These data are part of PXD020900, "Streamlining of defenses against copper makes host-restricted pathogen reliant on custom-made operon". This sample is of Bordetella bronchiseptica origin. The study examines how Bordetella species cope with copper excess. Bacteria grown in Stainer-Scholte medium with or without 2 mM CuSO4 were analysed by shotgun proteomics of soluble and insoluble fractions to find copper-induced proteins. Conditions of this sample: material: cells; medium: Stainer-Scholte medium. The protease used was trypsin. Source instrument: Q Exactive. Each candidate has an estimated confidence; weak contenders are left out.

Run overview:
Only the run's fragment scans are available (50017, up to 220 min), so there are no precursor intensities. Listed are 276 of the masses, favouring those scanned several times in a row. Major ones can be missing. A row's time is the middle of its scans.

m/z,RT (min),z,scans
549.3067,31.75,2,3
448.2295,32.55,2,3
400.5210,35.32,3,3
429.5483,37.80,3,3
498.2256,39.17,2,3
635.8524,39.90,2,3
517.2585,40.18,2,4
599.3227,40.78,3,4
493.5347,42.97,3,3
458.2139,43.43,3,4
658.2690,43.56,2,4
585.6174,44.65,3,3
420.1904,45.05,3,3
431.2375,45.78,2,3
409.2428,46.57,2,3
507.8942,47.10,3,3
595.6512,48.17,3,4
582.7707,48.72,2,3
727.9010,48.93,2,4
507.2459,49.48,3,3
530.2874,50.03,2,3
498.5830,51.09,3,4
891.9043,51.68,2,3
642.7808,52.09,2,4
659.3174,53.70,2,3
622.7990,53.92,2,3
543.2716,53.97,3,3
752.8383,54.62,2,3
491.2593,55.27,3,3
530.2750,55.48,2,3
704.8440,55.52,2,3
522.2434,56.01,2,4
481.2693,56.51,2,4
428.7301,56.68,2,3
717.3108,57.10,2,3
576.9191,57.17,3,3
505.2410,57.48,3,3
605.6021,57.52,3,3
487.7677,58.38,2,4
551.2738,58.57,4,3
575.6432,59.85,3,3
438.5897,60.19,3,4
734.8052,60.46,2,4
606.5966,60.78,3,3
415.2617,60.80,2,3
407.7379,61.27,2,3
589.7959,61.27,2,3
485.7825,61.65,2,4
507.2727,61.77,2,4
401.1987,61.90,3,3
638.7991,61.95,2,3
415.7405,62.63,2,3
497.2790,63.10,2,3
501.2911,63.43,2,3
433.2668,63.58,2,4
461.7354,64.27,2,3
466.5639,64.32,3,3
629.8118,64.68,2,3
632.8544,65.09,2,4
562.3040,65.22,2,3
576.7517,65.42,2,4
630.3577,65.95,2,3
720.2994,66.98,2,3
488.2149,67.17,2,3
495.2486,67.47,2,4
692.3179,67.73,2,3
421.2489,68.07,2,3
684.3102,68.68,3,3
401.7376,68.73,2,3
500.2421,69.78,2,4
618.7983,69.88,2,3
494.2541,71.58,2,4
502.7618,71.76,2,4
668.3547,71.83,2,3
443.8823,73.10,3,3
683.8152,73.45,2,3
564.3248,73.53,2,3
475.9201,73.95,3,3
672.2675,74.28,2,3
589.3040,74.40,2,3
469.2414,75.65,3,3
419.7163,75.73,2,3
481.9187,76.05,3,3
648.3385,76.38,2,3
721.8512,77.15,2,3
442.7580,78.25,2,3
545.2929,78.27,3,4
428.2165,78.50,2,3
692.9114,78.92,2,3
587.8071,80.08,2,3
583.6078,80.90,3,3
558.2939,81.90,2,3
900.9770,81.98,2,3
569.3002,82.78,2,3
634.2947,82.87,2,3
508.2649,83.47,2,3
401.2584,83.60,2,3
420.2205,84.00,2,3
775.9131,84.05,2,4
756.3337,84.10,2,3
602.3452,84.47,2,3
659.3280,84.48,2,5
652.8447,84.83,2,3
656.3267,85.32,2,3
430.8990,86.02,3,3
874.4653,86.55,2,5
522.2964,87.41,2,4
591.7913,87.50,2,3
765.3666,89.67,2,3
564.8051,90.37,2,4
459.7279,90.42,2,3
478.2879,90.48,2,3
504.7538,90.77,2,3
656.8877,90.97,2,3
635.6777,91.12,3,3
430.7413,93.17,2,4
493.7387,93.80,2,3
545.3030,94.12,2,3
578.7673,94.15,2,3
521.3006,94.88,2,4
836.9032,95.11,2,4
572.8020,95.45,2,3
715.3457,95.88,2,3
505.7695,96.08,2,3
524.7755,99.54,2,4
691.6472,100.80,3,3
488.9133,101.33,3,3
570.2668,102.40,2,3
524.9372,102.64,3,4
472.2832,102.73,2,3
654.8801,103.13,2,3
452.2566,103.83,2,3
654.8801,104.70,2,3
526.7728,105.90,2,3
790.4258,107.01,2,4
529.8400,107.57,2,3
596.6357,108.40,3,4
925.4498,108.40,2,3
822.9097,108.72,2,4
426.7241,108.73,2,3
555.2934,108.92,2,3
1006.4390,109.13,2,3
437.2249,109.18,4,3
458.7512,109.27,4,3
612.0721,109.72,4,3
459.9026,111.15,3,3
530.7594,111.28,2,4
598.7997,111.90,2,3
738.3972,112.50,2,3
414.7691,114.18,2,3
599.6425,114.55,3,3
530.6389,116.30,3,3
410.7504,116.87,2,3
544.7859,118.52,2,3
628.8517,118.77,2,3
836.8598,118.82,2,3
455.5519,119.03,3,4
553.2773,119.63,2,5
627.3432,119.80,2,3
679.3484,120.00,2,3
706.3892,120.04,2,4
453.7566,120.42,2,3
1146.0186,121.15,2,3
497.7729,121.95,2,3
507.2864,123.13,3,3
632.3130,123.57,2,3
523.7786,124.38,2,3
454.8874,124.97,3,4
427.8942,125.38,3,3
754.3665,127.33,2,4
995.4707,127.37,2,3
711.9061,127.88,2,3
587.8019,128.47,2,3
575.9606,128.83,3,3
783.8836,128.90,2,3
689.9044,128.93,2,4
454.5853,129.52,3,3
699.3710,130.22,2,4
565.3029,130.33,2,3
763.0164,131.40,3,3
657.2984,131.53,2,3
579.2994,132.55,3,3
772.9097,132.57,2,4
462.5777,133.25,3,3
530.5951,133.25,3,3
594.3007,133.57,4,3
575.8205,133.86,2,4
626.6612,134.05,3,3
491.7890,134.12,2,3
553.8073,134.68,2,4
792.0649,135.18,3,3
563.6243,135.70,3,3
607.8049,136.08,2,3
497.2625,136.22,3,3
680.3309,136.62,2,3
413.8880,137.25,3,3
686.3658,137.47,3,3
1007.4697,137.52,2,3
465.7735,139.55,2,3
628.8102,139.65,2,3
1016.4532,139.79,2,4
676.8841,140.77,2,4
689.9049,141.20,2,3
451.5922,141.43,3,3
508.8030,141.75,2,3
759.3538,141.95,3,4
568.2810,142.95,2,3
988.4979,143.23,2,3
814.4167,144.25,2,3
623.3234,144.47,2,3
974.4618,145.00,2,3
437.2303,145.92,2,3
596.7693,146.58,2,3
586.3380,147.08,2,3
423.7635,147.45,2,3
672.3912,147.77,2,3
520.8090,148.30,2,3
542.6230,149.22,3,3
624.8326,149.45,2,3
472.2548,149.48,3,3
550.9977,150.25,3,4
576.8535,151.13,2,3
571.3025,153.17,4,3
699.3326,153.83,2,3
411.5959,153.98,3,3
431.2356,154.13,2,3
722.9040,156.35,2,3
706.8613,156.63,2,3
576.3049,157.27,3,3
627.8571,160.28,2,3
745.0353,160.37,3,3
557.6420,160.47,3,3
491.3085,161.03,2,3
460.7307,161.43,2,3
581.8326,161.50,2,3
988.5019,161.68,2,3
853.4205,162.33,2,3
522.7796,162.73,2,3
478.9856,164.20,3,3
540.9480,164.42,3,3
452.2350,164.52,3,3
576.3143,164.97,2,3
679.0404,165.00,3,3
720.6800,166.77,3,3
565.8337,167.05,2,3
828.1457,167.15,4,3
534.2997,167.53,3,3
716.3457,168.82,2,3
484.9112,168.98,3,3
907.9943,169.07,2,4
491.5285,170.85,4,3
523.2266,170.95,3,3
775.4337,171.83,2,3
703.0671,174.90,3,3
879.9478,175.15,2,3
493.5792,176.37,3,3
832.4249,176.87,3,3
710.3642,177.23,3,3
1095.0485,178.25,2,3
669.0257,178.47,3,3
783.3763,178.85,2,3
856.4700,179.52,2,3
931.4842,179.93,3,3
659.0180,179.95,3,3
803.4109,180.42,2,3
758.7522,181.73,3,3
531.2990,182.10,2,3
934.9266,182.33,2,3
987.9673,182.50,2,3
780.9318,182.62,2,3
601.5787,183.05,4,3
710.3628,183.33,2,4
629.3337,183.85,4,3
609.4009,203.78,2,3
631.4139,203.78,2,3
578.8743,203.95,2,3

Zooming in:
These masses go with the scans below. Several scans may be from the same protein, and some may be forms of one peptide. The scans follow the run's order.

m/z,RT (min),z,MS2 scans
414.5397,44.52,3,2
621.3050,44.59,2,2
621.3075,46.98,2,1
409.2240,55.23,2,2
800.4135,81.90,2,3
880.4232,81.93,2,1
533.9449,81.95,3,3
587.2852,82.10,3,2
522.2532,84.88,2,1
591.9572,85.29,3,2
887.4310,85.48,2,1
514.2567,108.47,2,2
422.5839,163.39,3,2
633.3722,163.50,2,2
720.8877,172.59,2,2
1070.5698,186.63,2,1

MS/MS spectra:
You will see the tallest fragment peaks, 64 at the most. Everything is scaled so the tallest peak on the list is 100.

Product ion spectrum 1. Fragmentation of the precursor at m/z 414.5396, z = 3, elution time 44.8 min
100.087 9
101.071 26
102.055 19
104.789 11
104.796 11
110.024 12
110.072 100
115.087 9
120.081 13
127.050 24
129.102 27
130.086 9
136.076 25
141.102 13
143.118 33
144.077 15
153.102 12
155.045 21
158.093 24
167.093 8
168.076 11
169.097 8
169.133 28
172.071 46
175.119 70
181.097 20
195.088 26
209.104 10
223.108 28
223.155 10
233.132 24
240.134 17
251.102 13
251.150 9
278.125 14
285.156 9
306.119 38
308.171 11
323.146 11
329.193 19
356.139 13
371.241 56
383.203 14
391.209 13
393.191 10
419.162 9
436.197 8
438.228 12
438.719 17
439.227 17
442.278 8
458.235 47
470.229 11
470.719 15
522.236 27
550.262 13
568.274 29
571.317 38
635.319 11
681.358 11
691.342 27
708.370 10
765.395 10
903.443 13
Annotated peaks:
ion	m/z
Q immonium	101.071
E immonium	102.055
H immonium	110.072
a2	144.077
b2-NH3	155.045
y1-NH3	158.093
b2	172.071
y1	175.119
b3	285.156
internal GHI	308.171
internal QGH	323.146
y3-CH4SO	329.193
y3	393.191
y4-CH4SO	458.235
b5	470.229
y8-NH3++	470.719
y4	522.236
y5-CH4SO	571.317
y5	635.319
b9-NH3	903.443
Peptide matches: {"NGIQGHIEAM(ox)R": 0.99}
From: Bifunctional protein PutA (putA, A0A0H3LL36)

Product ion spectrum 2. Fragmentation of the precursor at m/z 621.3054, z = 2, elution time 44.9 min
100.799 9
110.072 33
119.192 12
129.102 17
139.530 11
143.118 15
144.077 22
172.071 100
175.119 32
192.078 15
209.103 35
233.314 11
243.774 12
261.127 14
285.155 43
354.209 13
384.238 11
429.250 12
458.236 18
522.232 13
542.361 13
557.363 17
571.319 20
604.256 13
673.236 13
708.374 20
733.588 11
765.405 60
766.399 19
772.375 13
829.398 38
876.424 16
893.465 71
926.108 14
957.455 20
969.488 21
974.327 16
The same neutral mass as scan 1, at another charge and at about the same time. Shared peaks include scan 1's b2, b3, y1 and y4.
Annotated peaks:
ion	m/z
H immonium	110.072
a2	144.077
b2	172.071
y1	175.119
b3	285.155
y4-CH4SO	458.236
y4	522.232
y5-CH4SO	571.319
y6-CH4SO	708.374
y6	772.375
y7	829.398
y8	957.455
Peptide matches: {"NGIQGHIEAM(ox)R": 0.99}
From: Bifunctional protein PutA (putA, A0A0H3LL36)

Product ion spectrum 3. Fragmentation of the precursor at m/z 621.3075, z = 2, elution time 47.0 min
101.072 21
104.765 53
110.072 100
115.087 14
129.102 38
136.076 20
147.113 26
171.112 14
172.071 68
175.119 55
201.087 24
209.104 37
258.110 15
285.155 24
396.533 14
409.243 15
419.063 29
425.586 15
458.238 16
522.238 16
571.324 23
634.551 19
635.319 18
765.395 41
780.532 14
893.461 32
The same neutral mass as scan 1, in a different charge state, but 2 min later. Shared peaks include scan 1's b2, b3, y1, y4 and y5.
Annotated peaks:
ion	m/z
Q immonium	101.072
H immonium	110.072
b2	172.071
y1	175.119
b3	285.155
y4-CH4SO	458.238
y4	522.238
y5-CH4SO	571.324
y5	635.319
y8-CH4SO	893.461
Peptide matches: {"NGIQGHIEAM(ox)R": 0.99}
From: Bifunctional protein PutA (putA, A0A0H3LL36)

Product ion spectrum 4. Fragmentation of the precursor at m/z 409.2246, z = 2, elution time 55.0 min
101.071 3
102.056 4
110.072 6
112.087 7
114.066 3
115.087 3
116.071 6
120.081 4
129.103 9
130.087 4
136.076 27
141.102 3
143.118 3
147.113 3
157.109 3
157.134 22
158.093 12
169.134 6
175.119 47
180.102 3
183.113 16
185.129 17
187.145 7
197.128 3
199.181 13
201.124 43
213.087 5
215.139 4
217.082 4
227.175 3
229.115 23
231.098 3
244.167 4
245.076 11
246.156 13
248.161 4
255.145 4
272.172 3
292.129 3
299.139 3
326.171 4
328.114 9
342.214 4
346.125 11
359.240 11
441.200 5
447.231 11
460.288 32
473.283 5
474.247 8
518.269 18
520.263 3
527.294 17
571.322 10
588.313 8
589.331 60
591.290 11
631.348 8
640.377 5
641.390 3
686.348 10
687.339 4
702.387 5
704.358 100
Annotated peaks:
ion	m/z
E immonium	102.056
R-NH3 immonium	112.087
y1-H2O	157.109
internal IA-CO	157.134
y1-NH3	158.093
y1	175.119
internal IA	185.129
internal TI-CO	187.145
internal TI-H2O	197.128
a2	201.124
internal ET-H2O	213.087
internal TI	215.139
internal DE-CO	217.082
b2	229.115
internal ET	231.098
internal DE	245.076
y2	246.156
internal DET-H2O	328.114
y3-NH3	342.214
internal DET	346.125
y3	359.240
b4-H2O	441.200
y4	460.288
y5-H2O	571.322
y5	589.331
y6-H2O	686.348
y6	704.358
Peptide matches: {"IDETIAR": 0.98}
From: Bifunctional protein PutA (putA, A0A0H3LL36)

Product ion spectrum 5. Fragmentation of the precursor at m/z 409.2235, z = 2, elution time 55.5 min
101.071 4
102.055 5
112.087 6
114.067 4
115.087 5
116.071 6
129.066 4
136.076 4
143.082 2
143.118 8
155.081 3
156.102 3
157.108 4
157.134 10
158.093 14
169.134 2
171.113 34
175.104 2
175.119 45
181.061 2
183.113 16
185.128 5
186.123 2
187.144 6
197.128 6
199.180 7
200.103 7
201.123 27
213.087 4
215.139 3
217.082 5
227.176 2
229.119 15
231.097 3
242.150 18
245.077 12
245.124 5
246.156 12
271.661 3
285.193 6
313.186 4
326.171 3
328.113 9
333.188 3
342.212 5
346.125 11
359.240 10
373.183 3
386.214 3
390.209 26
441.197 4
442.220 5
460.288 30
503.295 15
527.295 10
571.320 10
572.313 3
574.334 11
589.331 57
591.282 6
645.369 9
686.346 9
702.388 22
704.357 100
Same precursor as scan 4. Recurring here: that scan's b2, y1, y2, y3, y4, y5 and y6.
Annotated peaks:
ion	m/z
E immonium	102.055
R-NH3 immonium	112.087
y1-H2O	157.108
internal IA-CO	157.134
y1-NH3	158.093
y1	175.119
internal IA	185.128
internal TI-CO	187.144
internal TI-H2O	197.128
a2	201.123
internal ET-H2O	213.087
internal TI	215.139
internal DE-CO	217.082
b2	229.119
internal ET	231.097
internal DE	245.077
y2	246.156
internal DET-H2O	328.113
y3-NH3	342.212
internal DET	346.125
y3	359.240
b4-H2O	441.197
y4	460.288
y5-H2O	571.320
y5	589.331
y6-H2O	686.346
y6	704.357
Peptide matches: {"IDETIAR": 0.98}
From: Bifunctional protein PutA (putA, A0A0H3LL36)
Probably co-isolated: LGAAIGASR, charge 2, m/z 408.24; its peaks: b2 171.113, b3 242.150, b4 313.186, y3 333.188, y4 390.209, y5 503.295, y6 574.334, y7 645.369, y8 702.388

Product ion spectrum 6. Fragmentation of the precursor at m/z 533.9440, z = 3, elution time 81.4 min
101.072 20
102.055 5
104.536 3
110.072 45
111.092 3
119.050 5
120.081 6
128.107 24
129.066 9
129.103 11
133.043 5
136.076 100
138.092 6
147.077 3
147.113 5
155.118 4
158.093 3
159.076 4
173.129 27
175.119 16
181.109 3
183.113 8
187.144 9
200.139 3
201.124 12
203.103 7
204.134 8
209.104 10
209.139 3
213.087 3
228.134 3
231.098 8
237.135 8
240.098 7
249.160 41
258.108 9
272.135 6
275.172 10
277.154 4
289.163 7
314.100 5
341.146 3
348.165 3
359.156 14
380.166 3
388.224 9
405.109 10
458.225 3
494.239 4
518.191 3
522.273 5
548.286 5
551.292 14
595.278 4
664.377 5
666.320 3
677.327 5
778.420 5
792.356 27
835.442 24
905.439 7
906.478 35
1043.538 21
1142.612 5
Annotated peaks:
ion	m/z
Q immonium	101.072
E immonium	102.055
H immonium	110.072
internal AG	129.066
Y immonium	136.076
y1-NH3	158.093
a2	173.129
y1	175.119
internal HA-CO	181.109
b2-H2O	183.113
internal QV-CO	200.139
b2	201.124
internal TE-CO	203.103
internal HA	209.104
internal VH-CO	209.139
internal TE-H2O	213.087
internal QV	228.134
internal TE	231.098
internal VH	237.135
internal EQ-H2O	240.098
internal EQ	258.108
y2-NH3	272.135
y2	289.163
internal TEQ-H2O	341.146
internal TEQ	359.156
internal HAGN	380.166
b4	458.225
internal EQVH	494.239
y9++	522.273
y4	551.292
y5	664.377
b6-NH3	677.327
y6	778.420
y7	835.442
y8	906.478
y9	1043.538
y10	1142.612
Peptide matches: {"VTEQVHAGNLYVNR": 0.99}
From: Bifunctional protein PutA (putA, A0A0H3LL36)
Probably co-isolated: YIDEC(cam)LAGK, charge 2, m/z 534.75; its peaks: y1 147.113, y2 204.134, y3 275.172, b2 277.154, y5 548.286, y7 792.356, y8 905.439

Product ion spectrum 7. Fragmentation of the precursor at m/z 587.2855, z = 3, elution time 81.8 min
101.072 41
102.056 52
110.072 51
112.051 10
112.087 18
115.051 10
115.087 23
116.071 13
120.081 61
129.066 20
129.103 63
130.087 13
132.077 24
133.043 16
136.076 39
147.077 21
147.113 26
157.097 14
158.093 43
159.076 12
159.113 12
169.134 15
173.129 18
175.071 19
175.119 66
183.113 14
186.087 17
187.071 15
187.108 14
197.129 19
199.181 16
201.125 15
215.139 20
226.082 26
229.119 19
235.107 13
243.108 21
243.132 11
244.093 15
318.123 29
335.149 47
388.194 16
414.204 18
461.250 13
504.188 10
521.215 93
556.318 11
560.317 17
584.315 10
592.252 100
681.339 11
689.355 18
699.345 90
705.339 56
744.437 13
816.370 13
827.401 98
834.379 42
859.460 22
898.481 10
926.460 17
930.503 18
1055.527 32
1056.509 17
Annotated peaks:
ion	m/z
Q immonium	101.072
E immonium	102.056
R-NH3 immonium	112.087
internal AG	129.066
C(cam) immonium	133.043
a2	147.077
y1-NH3	158.093
internal GE-CO	159.076
internal PV-CO	169.134
b2	175.071
y1	175.119
b4-NH3++	186.087
internal GE	187.071
internal PV	197.129
internal VE-CO	201.125
internal VE	229.119
internal DQ	244.093
y2-NH3	318.123
y2	335.149
b4	388.194
b8++	414.204
y4-NH3	504.188
y4	521.215
a6	556.318
b6	584.315
y5	592.252
b7-H2O	681.339
b7	699.345
y6	705.339
y7-H2O	816.370
b8	827.401
y7	834.379
a9	898.481
b9	926.460
Peptide matches: {"SSGRPVDQVELAGEC(cam)R": 0.99}
From: Bifunctional protein PutA (putA, A0A0H3LL36)

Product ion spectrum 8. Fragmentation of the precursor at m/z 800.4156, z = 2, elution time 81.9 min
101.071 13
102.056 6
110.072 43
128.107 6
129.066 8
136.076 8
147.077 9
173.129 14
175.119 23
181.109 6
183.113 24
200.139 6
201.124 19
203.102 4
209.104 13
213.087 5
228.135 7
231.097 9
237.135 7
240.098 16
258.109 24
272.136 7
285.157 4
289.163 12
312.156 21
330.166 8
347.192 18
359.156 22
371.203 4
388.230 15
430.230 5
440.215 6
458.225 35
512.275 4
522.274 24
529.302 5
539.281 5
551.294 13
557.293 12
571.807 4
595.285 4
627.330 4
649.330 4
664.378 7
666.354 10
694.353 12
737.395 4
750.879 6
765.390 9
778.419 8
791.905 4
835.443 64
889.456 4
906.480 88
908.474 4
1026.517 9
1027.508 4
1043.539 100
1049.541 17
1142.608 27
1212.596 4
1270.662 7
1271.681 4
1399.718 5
Same neutral mass as scan 6, at another charge and at about the same time. Recurring here: scan 6's y4, y5, y6, y7, y8, y9, y9++ and y10.
Annotated peaks:
ion	m/z
Q immonium	101.071
E immonium	102.056
H immonium	110.072
internal AG	129.066
Y immonium	136.076
a2	173.129
y1	175.119
internal HA-CO	181.109
b2-H2O	183.113
internal QV-CO	200.139
b2	201.124
internal TE-CO	203.102
internal HA	209.104
internal TE-H2O	213.087
internal QV	228.135
internal TE	231.097
internal VH	237.135
internal EQ-H2O	240.098
internal EQ	258.109
y2-NH3	272.136
internal GNL	285.157
y2	289.163
b3-H2O	312.156
b3	330.166
internal TEQ	359.156
y3-NH3	371.203
y3	388.230
a4	430.230
b4-H2O	440.215
b4	458.225
y9++	522.274
a5	529.302
b5-H2O	539.281
y4	551.294
b5	557.293
y10++	571.807
y11-NH3++	627.330
y5	664.378
a6	666.354
b6	694.353
a7	737.395
y13++	750.879
b7	765.390
y6	778.419
precursor-NH3++	791.905
y7	835.443
y8-NH3	889.456
y8	906.480
y9-NH3	1026.517
y9	1043.539
b10	1049.541
y10	1142.608
b11	1212.596
y11	1270.662
y12	1399.718
Peptide matches: {"VTEQVHAGNLYVNR": 0.99}
From: Bifunctional protein PutA (putA, A0A0H3LL36)

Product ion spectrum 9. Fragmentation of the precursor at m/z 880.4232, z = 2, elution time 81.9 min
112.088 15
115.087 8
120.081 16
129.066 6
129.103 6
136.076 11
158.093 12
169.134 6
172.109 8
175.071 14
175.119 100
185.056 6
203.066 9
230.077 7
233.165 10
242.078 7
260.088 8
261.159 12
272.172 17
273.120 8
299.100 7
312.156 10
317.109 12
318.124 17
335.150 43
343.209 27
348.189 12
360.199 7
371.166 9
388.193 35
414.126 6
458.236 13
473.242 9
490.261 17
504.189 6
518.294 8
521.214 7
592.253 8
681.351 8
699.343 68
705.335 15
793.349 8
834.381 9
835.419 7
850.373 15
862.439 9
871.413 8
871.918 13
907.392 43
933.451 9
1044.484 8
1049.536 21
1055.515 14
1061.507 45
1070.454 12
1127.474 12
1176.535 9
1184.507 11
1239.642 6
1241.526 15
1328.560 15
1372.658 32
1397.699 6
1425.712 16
The same neutral mass as scan 7, in a different charge state and at about the same time. Recurring here: scan 7's b4, b7, y1, y2, y4, y5, y6 and y7.
Annotated peaks:
ion	m/z
R-NH3 immonium	112.088
internal AG	129.066
y1-NH3	158.093
b2	175.071
y1	175.119
internal PVD	312.156
y2-NH3	318.124
y2	335.150
a4	360.199
b4-NH3	371.166
b4	388.193
y4-NH3	504.189
y4	521.214
y5	592.253
b7	699.343
y6	705.335
y7	834.381
precursor-H2O++	871.413
precursor-NH3++	871.918
y8	933.451
y9-NH3	1044.484
b10	1055.515
y9	1061.507
y10	1176.535
b12	1239.642
y12	1372.658
a14	1397.699
b14	1425.712
Peptide matches: {"SSGRPVDQVELAGEC(cam)R": 0.99}
From: Bifunctional protein PutA (putA, A0A0H3LL36)
Probably co-isolated: DSGGDSGGGYGGGYDDAPR, charge 2, m/z 880.34; its peaks: b2 203.066, b3 260.088, y2 272.172, b4 317.109, y3 343.209, y4 458.236, y7 793.349, y8 850.373, y9 907.392, y10 1070.454, y11 1127.474, y12 1184.507, y13 1241.526, y14 1328.560

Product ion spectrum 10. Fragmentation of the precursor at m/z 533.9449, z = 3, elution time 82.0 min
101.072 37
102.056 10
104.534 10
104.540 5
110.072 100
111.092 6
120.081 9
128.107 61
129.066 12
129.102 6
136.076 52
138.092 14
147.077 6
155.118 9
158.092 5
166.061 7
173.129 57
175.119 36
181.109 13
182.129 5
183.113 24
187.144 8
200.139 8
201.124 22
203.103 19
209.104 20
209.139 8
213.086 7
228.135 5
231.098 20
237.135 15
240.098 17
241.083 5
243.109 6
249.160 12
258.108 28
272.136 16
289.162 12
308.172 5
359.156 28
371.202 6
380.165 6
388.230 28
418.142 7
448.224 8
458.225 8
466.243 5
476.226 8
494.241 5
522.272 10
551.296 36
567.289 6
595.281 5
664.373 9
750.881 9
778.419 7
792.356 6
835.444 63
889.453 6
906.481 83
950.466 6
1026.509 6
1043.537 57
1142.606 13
The same precursor as scan 6. Shared peaks include scan 6's y4, y5, y6, y7, y8, y9, y9++ and y10.
Annotated peaks:
ion	m/z
Q immonium	101.072
E immonium	102.056
H immonium	110.072
internal AG	129.066
Y immonium	136.076
y1-NH3	158.092
a2	173.129
y1	175.119
internal HA-CO	181.109
b2-H2O	183.113
internal QV-CO	200.139
b2	201.124
internal TE-CO	203.103
internal HA	209.104
internal VH-CO	209.139
internal TE-H2O	213.086
internal QV	228.135
internal TE	231.098
internal VH	237.135
internal EQ-H2O	240.098
internal AGN	243.109
internal EQ	258.108
y2-NH3	272.136
y2	289.162
internal VHA	308.172
internal TEQ	359.156
y3-NH3	371.202
internal HAGN	380.165
y3	388.230
b4	458.225
y9++	522.272
y4	551.296
y5	664.373
y13++	750.881
y6	778.419
y7	835.444
y8-NH3	889.453
y8	906.481
y9-NH3	1026.509
y9	1043.537
y10	1142.606
Peptide matches: {"VTEQVHAGNLYVNR": 0.99}
From: Bifunctional protein PutA (putA, A0A0H3LL36)

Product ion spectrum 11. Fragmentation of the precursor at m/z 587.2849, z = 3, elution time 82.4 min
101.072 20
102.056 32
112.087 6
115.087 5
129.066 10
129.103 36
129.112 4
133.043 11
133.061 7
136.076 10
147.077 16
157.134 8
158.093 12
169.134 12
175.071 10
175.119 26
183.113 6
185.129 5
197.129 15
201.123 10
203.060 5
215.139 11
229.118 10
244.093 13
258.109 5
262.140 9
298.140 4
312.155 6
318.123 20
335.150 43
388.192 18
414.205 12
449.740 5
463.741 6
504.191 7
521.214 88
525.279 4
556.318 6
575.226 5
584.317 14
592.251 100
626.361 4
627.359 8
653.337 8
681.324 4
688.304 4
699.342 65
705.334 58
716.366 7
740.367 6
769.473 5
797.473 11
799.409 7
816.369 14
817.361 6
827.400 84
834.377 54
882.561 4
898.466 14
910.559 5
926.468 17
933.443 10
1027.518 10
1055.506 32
The same neutral mass as scan 9, in a different charge state and at about the same time. Shared peaks include that scan's b10, y1, y2, y4, y5, y6, y7 and y8.
Annotated peaks:
ion	m/z
Q immonium	101.072
E immonium	102.056
R-NH3 immonium	112.087
internal AG	129.066
R immonium	129.112
C(cam) immonium	133.043
a2	147.077
internal LA-CO	157.134
y1-NH3	158.093
internal PV-CO	169.134
b2	175.071
y1	175.119
internal LA	185.129
internal PV	197.129
internal VE-CO	201.123
internal VE	229.118
internal DQ	244.093
internal AGE	258.109
internal PVD	312.155
y2-NH3	318.123
y2	335.150
b4	388.192
b8++	414.205
b9++	463.741
y4-NH3	504.191
y4	521.214
a6	556.318
y5-NH3	575.226
b6	584.317
y5	592.251
y6-NH3	688.304
b7	699.342
y6	705.334
a8	799.409
y7-H2O	816.369
b8	827.400
y7	834.377
b9	926.468
y8	933.443
a10	1027.518
b10	1055.506
Peptide matches: {"SSGRPVDQVELAGEC(cam)R": 0.99}
From: Bifunctional protein PutA (putA, A0A0H3LL36)

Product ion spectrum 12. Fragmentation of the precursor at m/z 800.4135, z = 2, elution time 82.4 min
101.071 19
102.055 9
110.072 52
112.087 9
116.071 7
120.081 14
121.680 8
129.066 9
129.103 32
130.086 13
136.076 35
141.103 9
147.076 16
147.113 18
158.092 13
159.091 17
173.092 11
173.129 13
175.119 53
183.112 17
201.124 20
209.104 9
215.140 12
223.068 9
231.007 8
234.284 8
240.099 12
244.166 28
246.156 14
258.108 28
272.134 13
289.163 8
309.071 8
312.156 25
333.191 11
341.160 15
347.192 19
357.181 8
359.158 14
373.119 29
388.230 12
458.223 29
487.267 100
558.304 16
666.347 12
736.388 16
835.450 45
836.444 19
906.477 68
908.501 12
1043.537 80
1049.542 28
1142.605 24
The same neutral mass as scan 10, at another charge and at about the same time. The peaks in common include that scan's b4, y1, y2, y3, y7, y8, y9 and y10.
Annotated peaks:
ion	m/z
Q immonium	101.071
E immonium	102.055
H immonium	110.072
R-NH3 immonium	112.087
internal AG	129.066
Y immonium	136.076
y1-NH3	158.092
a2	173.129
y1	175.119
b2-H2O	183.112
b2	201.124
internal HA	209.104
internal EQ-H2O	240.099
internal EQ	258.108
y2-NH3	272.134
y2	289.163
b3-H2O	312.156
internal TEQ	359.158
y3	388.230
b4	458.223
y7	835.450
y8	906.477
y9	1043.537
b10	1049.542
y10	1142.605
Peptide matches: {"VTEQVHAGNLYVNR": 0.99}
From: Bifunctional protein PutA (putA, A0A0H3LL36)

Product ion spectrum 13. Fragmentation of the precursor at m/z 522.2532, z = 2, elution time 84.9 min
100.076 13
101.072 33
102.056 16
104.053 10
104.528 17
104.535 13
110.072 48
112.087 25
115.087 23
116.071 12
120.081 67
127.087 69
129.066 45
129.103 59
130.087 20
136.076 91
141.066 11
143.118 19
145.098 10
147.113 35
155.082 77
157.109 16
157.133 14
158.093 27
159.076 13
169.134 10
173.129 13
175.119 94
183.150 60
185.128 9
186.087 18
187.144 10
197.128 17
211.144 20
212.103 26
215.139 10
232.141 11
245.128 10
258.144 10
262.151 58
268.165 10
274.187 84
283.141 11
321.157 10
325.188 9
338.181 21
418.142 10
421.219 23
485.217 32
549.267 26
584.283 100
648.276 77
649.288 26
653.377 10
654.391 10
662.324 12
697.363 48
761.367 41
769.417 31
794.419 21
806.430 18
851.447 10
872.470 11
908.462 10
Annotated peaks:
ion	m/z
a2	101.072
M immonium	104.053
R-NH3 immonium	112.087
b2	129.066
Y immonium	136.076
y1-H2O	157.109
a3	158.093
y1	175.119
b3	186.087
internal GGP	212.103
internal GPL	268.165
b4	283.141
y2-NH3	321.157
internal GGPL	325.188
y2	338.181
y3-CH4SO	421.219
y3	485.217
y4-CH4SO	584.283
y4	648.276
y5-CH4SO	697.363
y5	761.367
y6-CH4SO	794.419
y7-CH4SO	851.447
y8-CH4SO	908.462
Peptide matches: {"AGGPLYM(ox)YR": 0.99}
From: Bifunctional protein PutA (putA, A0A0H3LL36)

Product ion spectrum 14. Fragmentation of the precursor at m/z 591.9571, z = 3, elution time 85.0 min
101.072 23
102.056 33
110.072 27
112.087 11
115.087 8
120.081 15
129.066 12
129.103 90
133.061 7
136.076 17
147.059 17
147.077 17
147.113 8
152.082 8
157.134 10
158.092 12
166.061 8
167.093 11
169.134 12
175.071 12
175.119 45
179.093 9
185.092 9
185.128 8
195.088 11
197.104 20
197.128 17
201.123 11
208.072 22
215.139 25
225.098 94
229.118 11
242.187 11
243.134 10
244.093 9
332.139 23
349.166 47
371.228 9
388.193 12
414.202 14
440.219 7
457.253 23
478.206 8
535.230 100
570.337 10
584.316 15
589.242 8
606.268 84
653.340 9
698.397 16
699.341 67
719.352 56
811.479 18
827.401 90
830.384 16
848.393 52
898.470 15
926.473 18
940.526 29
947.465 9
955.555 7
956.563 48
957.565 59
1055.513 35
Against scan 7, this peptide measures about 14.01 Da heavier. Recurring here: that scan's b2, b4, b6, b7, b8, b8++, b9 and y1. Shifted by that mass: scan 7's y2 to 349.166, y4 to 535.230, y5 to 606.268, y6 to 719.352, y7 to 848.393.
Annotated peaks:
ion	m/z
Q immonium	101.072
E immonium	102.056
R-NH3 immonium	112.087
internal AG	129.066
a2	147.077
internal LA-CO	157.134
y1-NH3	158.092
internal PV-CO	169.134
b2	175.071
y1	175.119
internal LA	185.128
internal PV	197.128
internal VE-CO	201.123
internal EL-CO	215.139
internal VE	229.118
internal EL	243.134
internal DQ	244.093
y2-NH3	332.139
y2	349.166
b4	388.193
b8++	414.202
y3	478.206
y4	535.230
b6	584.316
y5-NH3	589.242
y5	606.268
b7	699.341
y6	719.352
b8	827.401
y7-H2O	830.384
y7	848.393
a9	898.470
b9	926.473
y8	947.465
b10	1055.513
Peptide matches: {"SSGRPVDQVELAGEC(pam)R": 0.90}
From: Bifunctional protein PutA (putA, A0A0H3LL36)

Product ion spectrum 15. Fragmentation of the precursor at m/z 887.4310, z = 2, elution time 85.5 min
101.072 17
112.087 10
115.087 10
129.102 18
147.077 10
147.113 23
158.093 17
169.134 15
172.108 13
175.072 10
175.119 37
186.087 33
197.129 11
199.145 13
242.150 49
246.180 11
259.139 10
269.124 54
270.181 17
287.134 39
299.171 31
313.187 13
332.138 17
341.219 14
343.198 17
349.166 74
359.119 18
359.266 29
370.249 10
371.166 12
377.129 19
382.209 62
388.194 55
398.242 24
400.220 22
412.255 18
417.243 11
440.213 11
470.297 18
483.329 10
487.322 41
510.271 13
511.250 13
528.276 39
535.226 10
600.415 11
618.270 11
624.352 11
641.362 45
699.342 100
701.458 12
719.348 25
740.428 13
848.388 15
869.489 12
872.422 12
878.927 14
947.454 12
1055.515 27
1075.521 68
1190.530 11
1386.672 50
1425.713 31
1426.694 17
Same neutral mass as scan 14, in a different charge state and at about the same time. Shared peaks include scan 14's b7, b10, y1, y2, y4, y6, y7 and y8.
Annotated peaks:
ion	m/z
Q immonium	101.072
R-NH3 immonium	112.087
a2	147.077
y1-NH3	158.093
b2	175.072
y1	175.119
internal LAG	242.150
y2-NH3	332.138
y2	349.166
b4-NH3	371.166
b4	388.194
internal PVDQ	440.213
y4	535.226
b7	699.342
y6	719.348
y7	848.388
precursor-NH3++	878.927
y8	947.454
b10	1055.515
y9	1075.521
y10	1190.530
y12	1386.672
b14	1425.713
Peptide matches: {"SSGRPVDQVELAGEC(pam)R": 0.90}
From: Bifunctional protein PutA (putA, A0A0H3LL36)

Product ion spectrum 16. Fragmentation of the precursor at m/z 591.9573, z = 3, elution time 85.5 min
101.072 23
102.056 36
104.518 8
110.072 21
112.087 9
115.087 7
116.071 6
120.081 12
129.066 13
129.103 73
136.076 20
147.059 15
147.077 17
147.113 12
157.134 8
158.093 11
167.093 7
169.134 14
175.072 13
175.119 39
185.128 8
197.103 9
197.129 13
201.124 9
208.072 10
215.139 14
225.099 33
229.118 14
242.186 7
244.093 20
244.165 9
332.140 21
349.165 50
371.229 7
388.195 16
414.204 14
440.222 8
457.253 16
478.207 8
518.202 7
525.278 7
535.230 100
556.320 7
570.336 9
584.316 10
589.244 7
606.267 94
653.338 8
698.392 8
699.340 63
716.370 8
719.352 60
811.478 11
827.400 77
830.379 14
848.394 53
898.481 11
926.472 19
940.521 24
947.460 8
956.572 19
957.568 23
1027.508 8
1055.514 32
The same precursor as scan 14. The peaks in common include scan 14's y1, y2, y3, y4, y5, y6, y7 and y8.
Annotated peaks:
ion	m/z
Q immonium	101.072
E immonium	102.056
R-NH3 immonium	112.087
internal AG	129.066
a2	147.077
internal LA-CO	157.134
y1-NH3	158.093
internal PV-CO	169.134
b2	175.072
y1	175.119
internal LA	185.128
internal PV	197.129
internal VE-CO	201.124
internal VE	229.118
internal DQ	244.093
y2-NH3	332.140
y2	349.165
b4	388.195
b8++	414.204
y3	478.207
y4-NH3	518.202
y4	535.230
a6	556.320
b6	584.316
y5-NH3	589.244
y5	606.267
b7	699.340
y6	719.352
b8	827.400
y7-H2O	830.379
y7	848.394
a9	898.481
b9	926.472
y8	947.460
b10	1055.514
Peptide matches: {"SSGRPVDQVELAGEC(pam)R": 0.90}
From: Bifunctional protein PutA (putA, A0A0H3LL36)

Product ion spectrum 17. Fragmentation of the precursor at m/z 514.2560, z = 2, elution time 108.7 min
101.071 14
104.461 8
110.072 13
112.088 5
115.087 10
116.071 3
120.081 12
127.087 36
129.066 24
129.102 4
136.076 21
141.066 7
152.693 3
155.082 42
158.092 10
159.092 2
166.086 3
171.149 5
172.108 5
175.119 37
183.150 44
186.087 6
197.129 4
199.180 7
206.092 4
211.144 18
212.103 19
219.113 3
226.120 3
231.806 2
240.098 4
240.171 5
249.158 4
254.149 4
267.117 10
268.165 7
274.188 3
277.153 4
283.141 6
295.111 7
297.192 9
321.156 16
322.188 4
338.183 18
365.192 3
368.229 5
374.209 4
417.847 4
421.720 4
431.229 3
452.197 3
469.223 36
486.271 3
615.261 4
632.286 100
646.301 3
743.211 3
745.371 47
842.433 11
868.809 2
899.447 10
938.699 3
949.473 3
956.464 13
Against scan 13, this peptide measures about 15.99 Da lighter. Recurring here: that scan's b2, b3, b4, y1 and y2. Moved by the same mass: that scan's y3 to 469.223, y4 to 632.286, y5 to 745.371.
Annotated peaks:
ion	m/z
a2	101.071
R-NH3 immonium	112.088
internal GP-CO	127.087
b2	129.066
Y immonium	136.076
internal GP	155.082
a3	158.092
y1	175.119
internal PL-CO	183.150
b3	186.087
internal PL	211.144
internal GGP	212.103
internal LY-CO	249.158
internal YM-CO	267.117
internal GPL	268.165
internal LY	277.153
b4	283.141
internal YM	295.111
y2-NH3	321.156
y2	338.183
internal PLY	374.209
y6++	421.720
internal GPLY	431.229
y3-NH3	452.197
y3	469.223
y4-NH3	615.261
y4	632.286
y5	745.371
y6	842.433
y7	899.447
y8	956.464
Peptide matches: {"AGGPLYMYR": 0.99}
From: Bifunctional protein PutA (putA, A0A0H3LL36)

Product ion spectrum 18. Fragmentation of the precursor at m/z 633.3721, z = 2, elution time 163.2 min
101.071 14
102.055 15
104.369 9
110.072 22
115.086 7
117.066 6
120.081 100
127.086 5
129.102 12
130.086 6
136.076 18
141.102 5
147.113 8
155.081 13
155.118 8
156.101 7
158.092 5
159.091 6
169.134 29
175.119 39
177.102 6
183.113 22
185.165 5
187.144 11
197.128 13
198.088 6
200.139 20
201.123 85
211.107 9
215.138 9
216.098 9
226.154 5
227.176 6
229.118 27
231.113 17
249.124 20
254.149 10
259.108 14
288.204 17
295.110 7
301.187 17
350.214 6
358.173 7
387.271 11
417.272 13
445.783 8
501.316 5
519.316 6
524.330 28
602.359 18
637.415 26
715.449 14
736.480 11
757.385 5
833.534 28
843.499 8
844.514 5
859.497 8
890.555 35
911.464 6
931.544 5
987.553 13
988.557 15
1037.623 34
Annotated peaks:
ion	m/z
a1	102.055
H immonium	110.072
F immonium	120.081
internal GP-CO	127.086
internal GP	155.081
y1-NH3	158.092
internal PV-CO	169.134
y1	175.119
internal PV	197.128
a2	201.123
b2-H2O	211.107
b2	229.118
internal GPV	254.149
y2	288.204
b3-H2O	358.173
y3	387.271
y7++	417.272
y8++	445.783
y9++	519.316
y4	524.330
y5	637.415
y6	736.480
y7	833.534
y8	890.555
y9	1037.623
Peptide matches: {"EVFGPVLHVLR": 0.99}
From: Bifunctional protein PutA (putA, A0A0H3LL36)

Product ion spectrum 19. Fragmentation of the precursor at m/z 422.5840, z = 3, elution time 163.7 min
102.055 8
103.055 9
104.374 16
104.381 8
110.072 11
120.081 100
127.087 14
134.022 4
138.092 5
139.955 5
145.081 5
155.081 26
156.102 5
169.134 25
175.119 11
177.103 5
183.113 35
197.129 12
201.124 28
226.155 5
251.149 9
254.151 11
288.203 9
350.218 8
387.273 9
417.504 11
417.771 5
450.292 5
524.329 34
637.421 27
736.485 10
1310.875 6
The same neutral mass as scan 18, in a different charge state and at about the same time. Recurring here: scan 18's y1, y2, y3, y4, y5 and y6.
Annotated peaks:
ion	m/z
a1	102.055
H immonium	110.072
F immonium	120.081
internal GP-CO	127.087
internal GP	155.081
internal PV-CO	169.134
y1	175.119
internal PV	197.129
a2	201.124
internal LH	251.149
y4-NH3++	254.151
y2	288.203
internal VLH	350.218
y3	387.273
y4	524.329
y5	637.421
y6	736.485
Peptide matches: {"EVFGPVLHVLR": 0.99}
From: Bifunctional protein PutA (putA, A0A0H3LL36)

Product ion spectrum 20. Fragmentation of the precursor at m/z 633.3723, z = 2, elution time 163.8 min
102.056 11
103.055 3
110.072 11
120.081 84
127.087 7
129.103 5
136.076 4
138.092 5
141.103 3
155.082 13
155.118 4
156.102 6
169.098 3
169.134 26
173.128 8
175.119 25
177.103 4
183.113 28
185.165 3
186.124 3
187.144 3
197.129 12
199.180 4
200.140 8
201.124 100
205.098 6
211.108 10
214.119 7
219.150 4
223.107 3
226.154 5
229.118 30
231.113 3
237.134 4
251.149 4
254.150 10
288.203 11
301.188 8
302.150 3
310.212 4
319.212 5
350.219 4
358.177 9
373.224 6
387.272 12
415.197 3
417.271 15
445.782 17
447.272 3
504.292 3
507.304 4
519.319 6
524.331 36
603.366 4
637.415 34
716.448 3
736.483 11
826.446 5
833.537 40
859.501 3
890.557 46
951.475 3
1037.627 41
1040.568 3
The same neutral mass as scan 19, in a different charge state and at about the same time. Recurring here: scan 19's y1, y2, y3, y4, y5 and y6.
Annotated peaks:
ion	m/z
a1	102.056
H immonium	110.072
F immonium	120.081
internal GP-CO	127.087
internal GP	155.082
internal PV-CO	169.134
y1	175.119
internal FG-CO	177.103
internal PV	197.129
a2	201.124
internal FG	205.098
b2-H2O	211.108
b2	229.118
internal HV	237.134
internal LH	251.149
internal GPV	254.150
y2	288.203
internal FGP	302.150
internal PVL	310.212
y5++	319.212
internal VLH	350.219
b3-H2O	358.177
y3	387.272
b4-H2O	415.197
y7++	417.271
y8++	445.782
internal PVLH	447.272
y4-NH3	507.304
y9++	519.319
y4	524.331
y5	637.415
y6	736.483
y7	833.537
y8	890.557
y9	1037.627
Peptide matches: {"EVFGPVLHVLR": 0.99}
From: Bifunctional protein PutA (putA, A0A0H3LL36)

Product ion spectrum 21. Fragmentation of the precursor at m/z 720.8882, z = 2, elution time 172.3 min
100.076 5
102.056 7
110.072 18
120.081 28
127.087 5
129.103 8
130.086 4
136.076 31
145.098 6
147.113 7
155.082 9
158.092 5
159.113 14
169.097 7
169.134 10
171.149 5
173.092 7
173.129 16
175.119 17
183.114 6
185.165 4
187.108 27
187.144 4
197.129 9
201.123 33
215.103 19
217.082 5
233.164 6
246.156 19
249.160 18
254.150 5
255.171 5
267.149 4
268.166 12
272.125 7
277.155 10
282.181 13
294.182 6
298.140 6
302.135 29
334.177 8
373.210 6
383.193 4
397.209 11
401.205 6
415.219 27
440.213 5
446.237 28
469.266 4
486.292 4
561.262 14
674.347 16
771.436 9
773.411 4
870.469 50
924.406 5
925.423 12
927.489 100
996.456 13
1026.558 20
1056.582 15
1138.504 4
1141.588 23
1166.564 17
Annotated peaks:
ion	m/z
E immonium	102.056
internal GP-CO	127.087
internal GP	155.082
y1-NH3	158.092
internal SV-CO	159.113
internal SV-H2O	169.097
internal PV-CO	169.134
a2	173.129
y1	175.119
b2-H2O	183.114
internal SV	187.108
internal PV	197.129
b2	201.123
internal VD	215.103
y2	246.156
internal VGP	254.150
internal DVG	272.125
b3-H2O	282.181
internal SVD	302.135
b4-H2O	397.209
internal SVDV	401.205
b4	415.219
y4	446.237
y5	561.262
y6	674.347
y7	773.411
y8	870.469
y9	927.489
y10	1026.558
y11	1141.588
Peptide matches: {"LSVDVGPVIDAEAR": 0.99}
From: Bifunctional protein PutA (putA, A0A0H3LL36)

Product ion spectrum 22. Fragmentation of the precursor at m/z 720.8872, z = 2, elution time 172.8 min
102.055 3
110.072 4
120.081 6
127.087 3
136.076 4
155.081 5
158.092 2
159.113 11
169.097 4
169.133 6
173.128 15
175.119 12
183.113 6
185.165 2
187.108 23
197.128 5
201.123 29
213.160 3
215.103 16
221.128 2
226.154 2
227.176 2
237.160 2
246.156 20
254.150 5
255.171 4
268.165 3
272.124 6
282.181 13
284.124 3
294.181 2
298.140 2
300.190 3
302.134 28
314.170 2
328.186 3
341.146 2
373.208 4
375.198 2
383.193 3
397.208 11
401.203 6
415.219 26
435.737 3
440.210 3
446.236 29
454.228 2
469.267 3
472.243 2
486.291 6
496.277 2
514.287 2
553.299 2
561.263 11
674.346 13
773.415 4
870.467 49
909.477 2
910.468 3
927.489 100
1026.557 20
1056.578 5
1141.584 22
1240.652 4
Same precursor as scan 21. Recurring here: scan 21's y4, y5, y6, y7, y8, y9, y10 and y11.
Annotated peaks:
ion	m/z
E immonium	102.055
internal GP-CO	127.087
internal GP	155.081
y1-NH3	158.092
internal SV-CO	159.113
internal SV-H2O	169.097
internal PV-CO	169.133
a2	173.128
y1	175.119
b2-H2O	183.113
internal VI-CO	185.165
internal SV	187.108
internal PV	197.128
b2	201.123
internal VI	213.160
internal VD	215.103
y2	246.156
internal VGP	254.150
internal DVG	272.124
b3-H2O	282.181
internal SVD-H2O	284.124
b3	300.190
internal SVD	302.134
internal VDV	314.170
internal VID	328.186
y3	375.198
b4-H2O	397.208
internal SVDV	401.203
b4	415.219
y8++	435.737
y4	446.236
a5	486.291
b5-H2O	496.277
b5	514.287
b6-H2O	553.299
y5	561.263
y6	674.346
y7	773.415
y8	870.467
y9-H2O	909.477
y9-NH3	910.468
y9	927.489
y10	1026.557
y11	1141.584
y12	1240.652
Peptide matches: {"LSVDVGPVIDAEAR": 0.99}
From: Bifunctional protein PutA (putA, A0A0H3LL36)

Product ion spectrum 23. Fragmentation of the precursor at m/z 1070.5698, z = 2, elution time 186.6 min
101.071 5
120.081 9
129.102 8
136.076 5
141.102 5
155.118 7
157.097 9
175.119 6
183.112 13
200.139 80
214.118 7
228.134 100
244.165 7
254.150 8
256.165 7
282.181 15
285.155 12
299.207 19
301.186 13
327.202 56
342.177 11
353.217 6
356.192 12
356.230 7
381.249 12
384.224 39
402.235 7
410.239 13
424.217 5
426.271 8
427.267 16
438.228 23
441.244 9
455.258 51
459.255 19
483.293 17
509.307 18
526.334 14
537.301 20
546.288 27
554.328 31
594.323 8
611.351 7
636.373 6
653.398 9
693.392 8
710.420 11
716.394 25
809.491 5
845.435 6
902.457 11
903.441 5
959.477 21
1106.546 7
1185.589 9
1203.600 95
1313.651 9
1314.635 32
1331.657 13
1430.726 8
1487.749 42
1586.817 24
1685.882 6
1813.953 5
Annotated peaks:
ion	m/z
Q immonium	101.071
F immonium	120.081
y1-H2O	129.102
internal VG	157.097
a2	200.139
b2	228.134
y2	244.165
internal VVG	256.165
internal GVQ	285.155
a3	299.207
y3	301.186
b3	327.202
a4	356.230
b4	384.224
y4	402.235
a5	427.267
y5-H2O	441.244
b5	455.258
y5	459.255
a6	526.334
b6-NH3	537.301
y6	546.288
b6	554.328
b7-NH3	636.373
b7	653.398
b8-NH3	693.392
b8	710.420
y8	716.394
b9	809.491
y9	845.435
y10	902.457
y11	959.477
y12	1106.546
y13-H2O	1185.589
y13	1203.600
y14-H2O	1313.651
y14-NH3	1314.635
y14	1331.657
y15	1430.726
y16	1487.749
y17	1586.817
y18	1685.882
y20	1813.953
Peptide matches: {"NIVGAVVGVQPFGGEGLSGTGPK": 0.99}
From: Bifunctional protein PutA (putA, A0A0H3LL36)

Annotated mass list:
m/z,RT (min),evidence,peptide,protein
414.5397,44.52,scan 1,NGIQGHIEAM(ox)R,putA
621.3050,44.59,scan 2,NGIQGHIEAM(ox)R,putA
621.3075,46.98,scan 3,NGIQGHIEAM(ox)R,putA
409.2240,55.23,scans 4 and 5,IDETIAR,putA
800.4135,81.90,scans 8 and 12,VTEQVHAGNLYVNR,putA
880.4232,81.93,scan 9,SSGRPVDQVELAGEC(cam)R,putA
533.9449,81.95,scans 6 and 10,VTEQVHAGNLYVNR,putA
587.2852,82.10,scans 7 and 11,SSGRPVDQVELAGEC(cam)R,putA
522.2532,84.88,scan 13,AGGPLYM(ox)YR,putA
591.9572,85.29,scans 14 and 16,SSGRPVDQVELAGEC(pam)R,putA
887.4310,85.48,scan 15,SSGRPVDQVELAGEC(pam)R,putA
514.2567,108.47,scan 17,AGGPLYMYR,putA
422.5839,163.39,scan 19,EVFGPVLHVLR,putA
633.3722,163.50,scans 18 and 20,EVFGPVLHVLR,putA
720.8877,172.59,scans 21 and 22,LSVDVGPVIDAEAR,putA
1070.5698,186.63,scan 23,NIVGAVVGVQPFGGEGLSGTGPK,putA

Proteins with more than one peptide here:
- Scans 1, 2, 3, 4, 5, 6, 7, 8, 9, 10, 11, 12, 13, 14, 15, 16, 17, 18, 19, 20, 21, 22 and 23: 8 peptides of Bifunctional protein PutA (putA, A0A0H3LL36). These scans cover residues 948-988, 1009-1019 and 1047-1099 of its 1273 residues.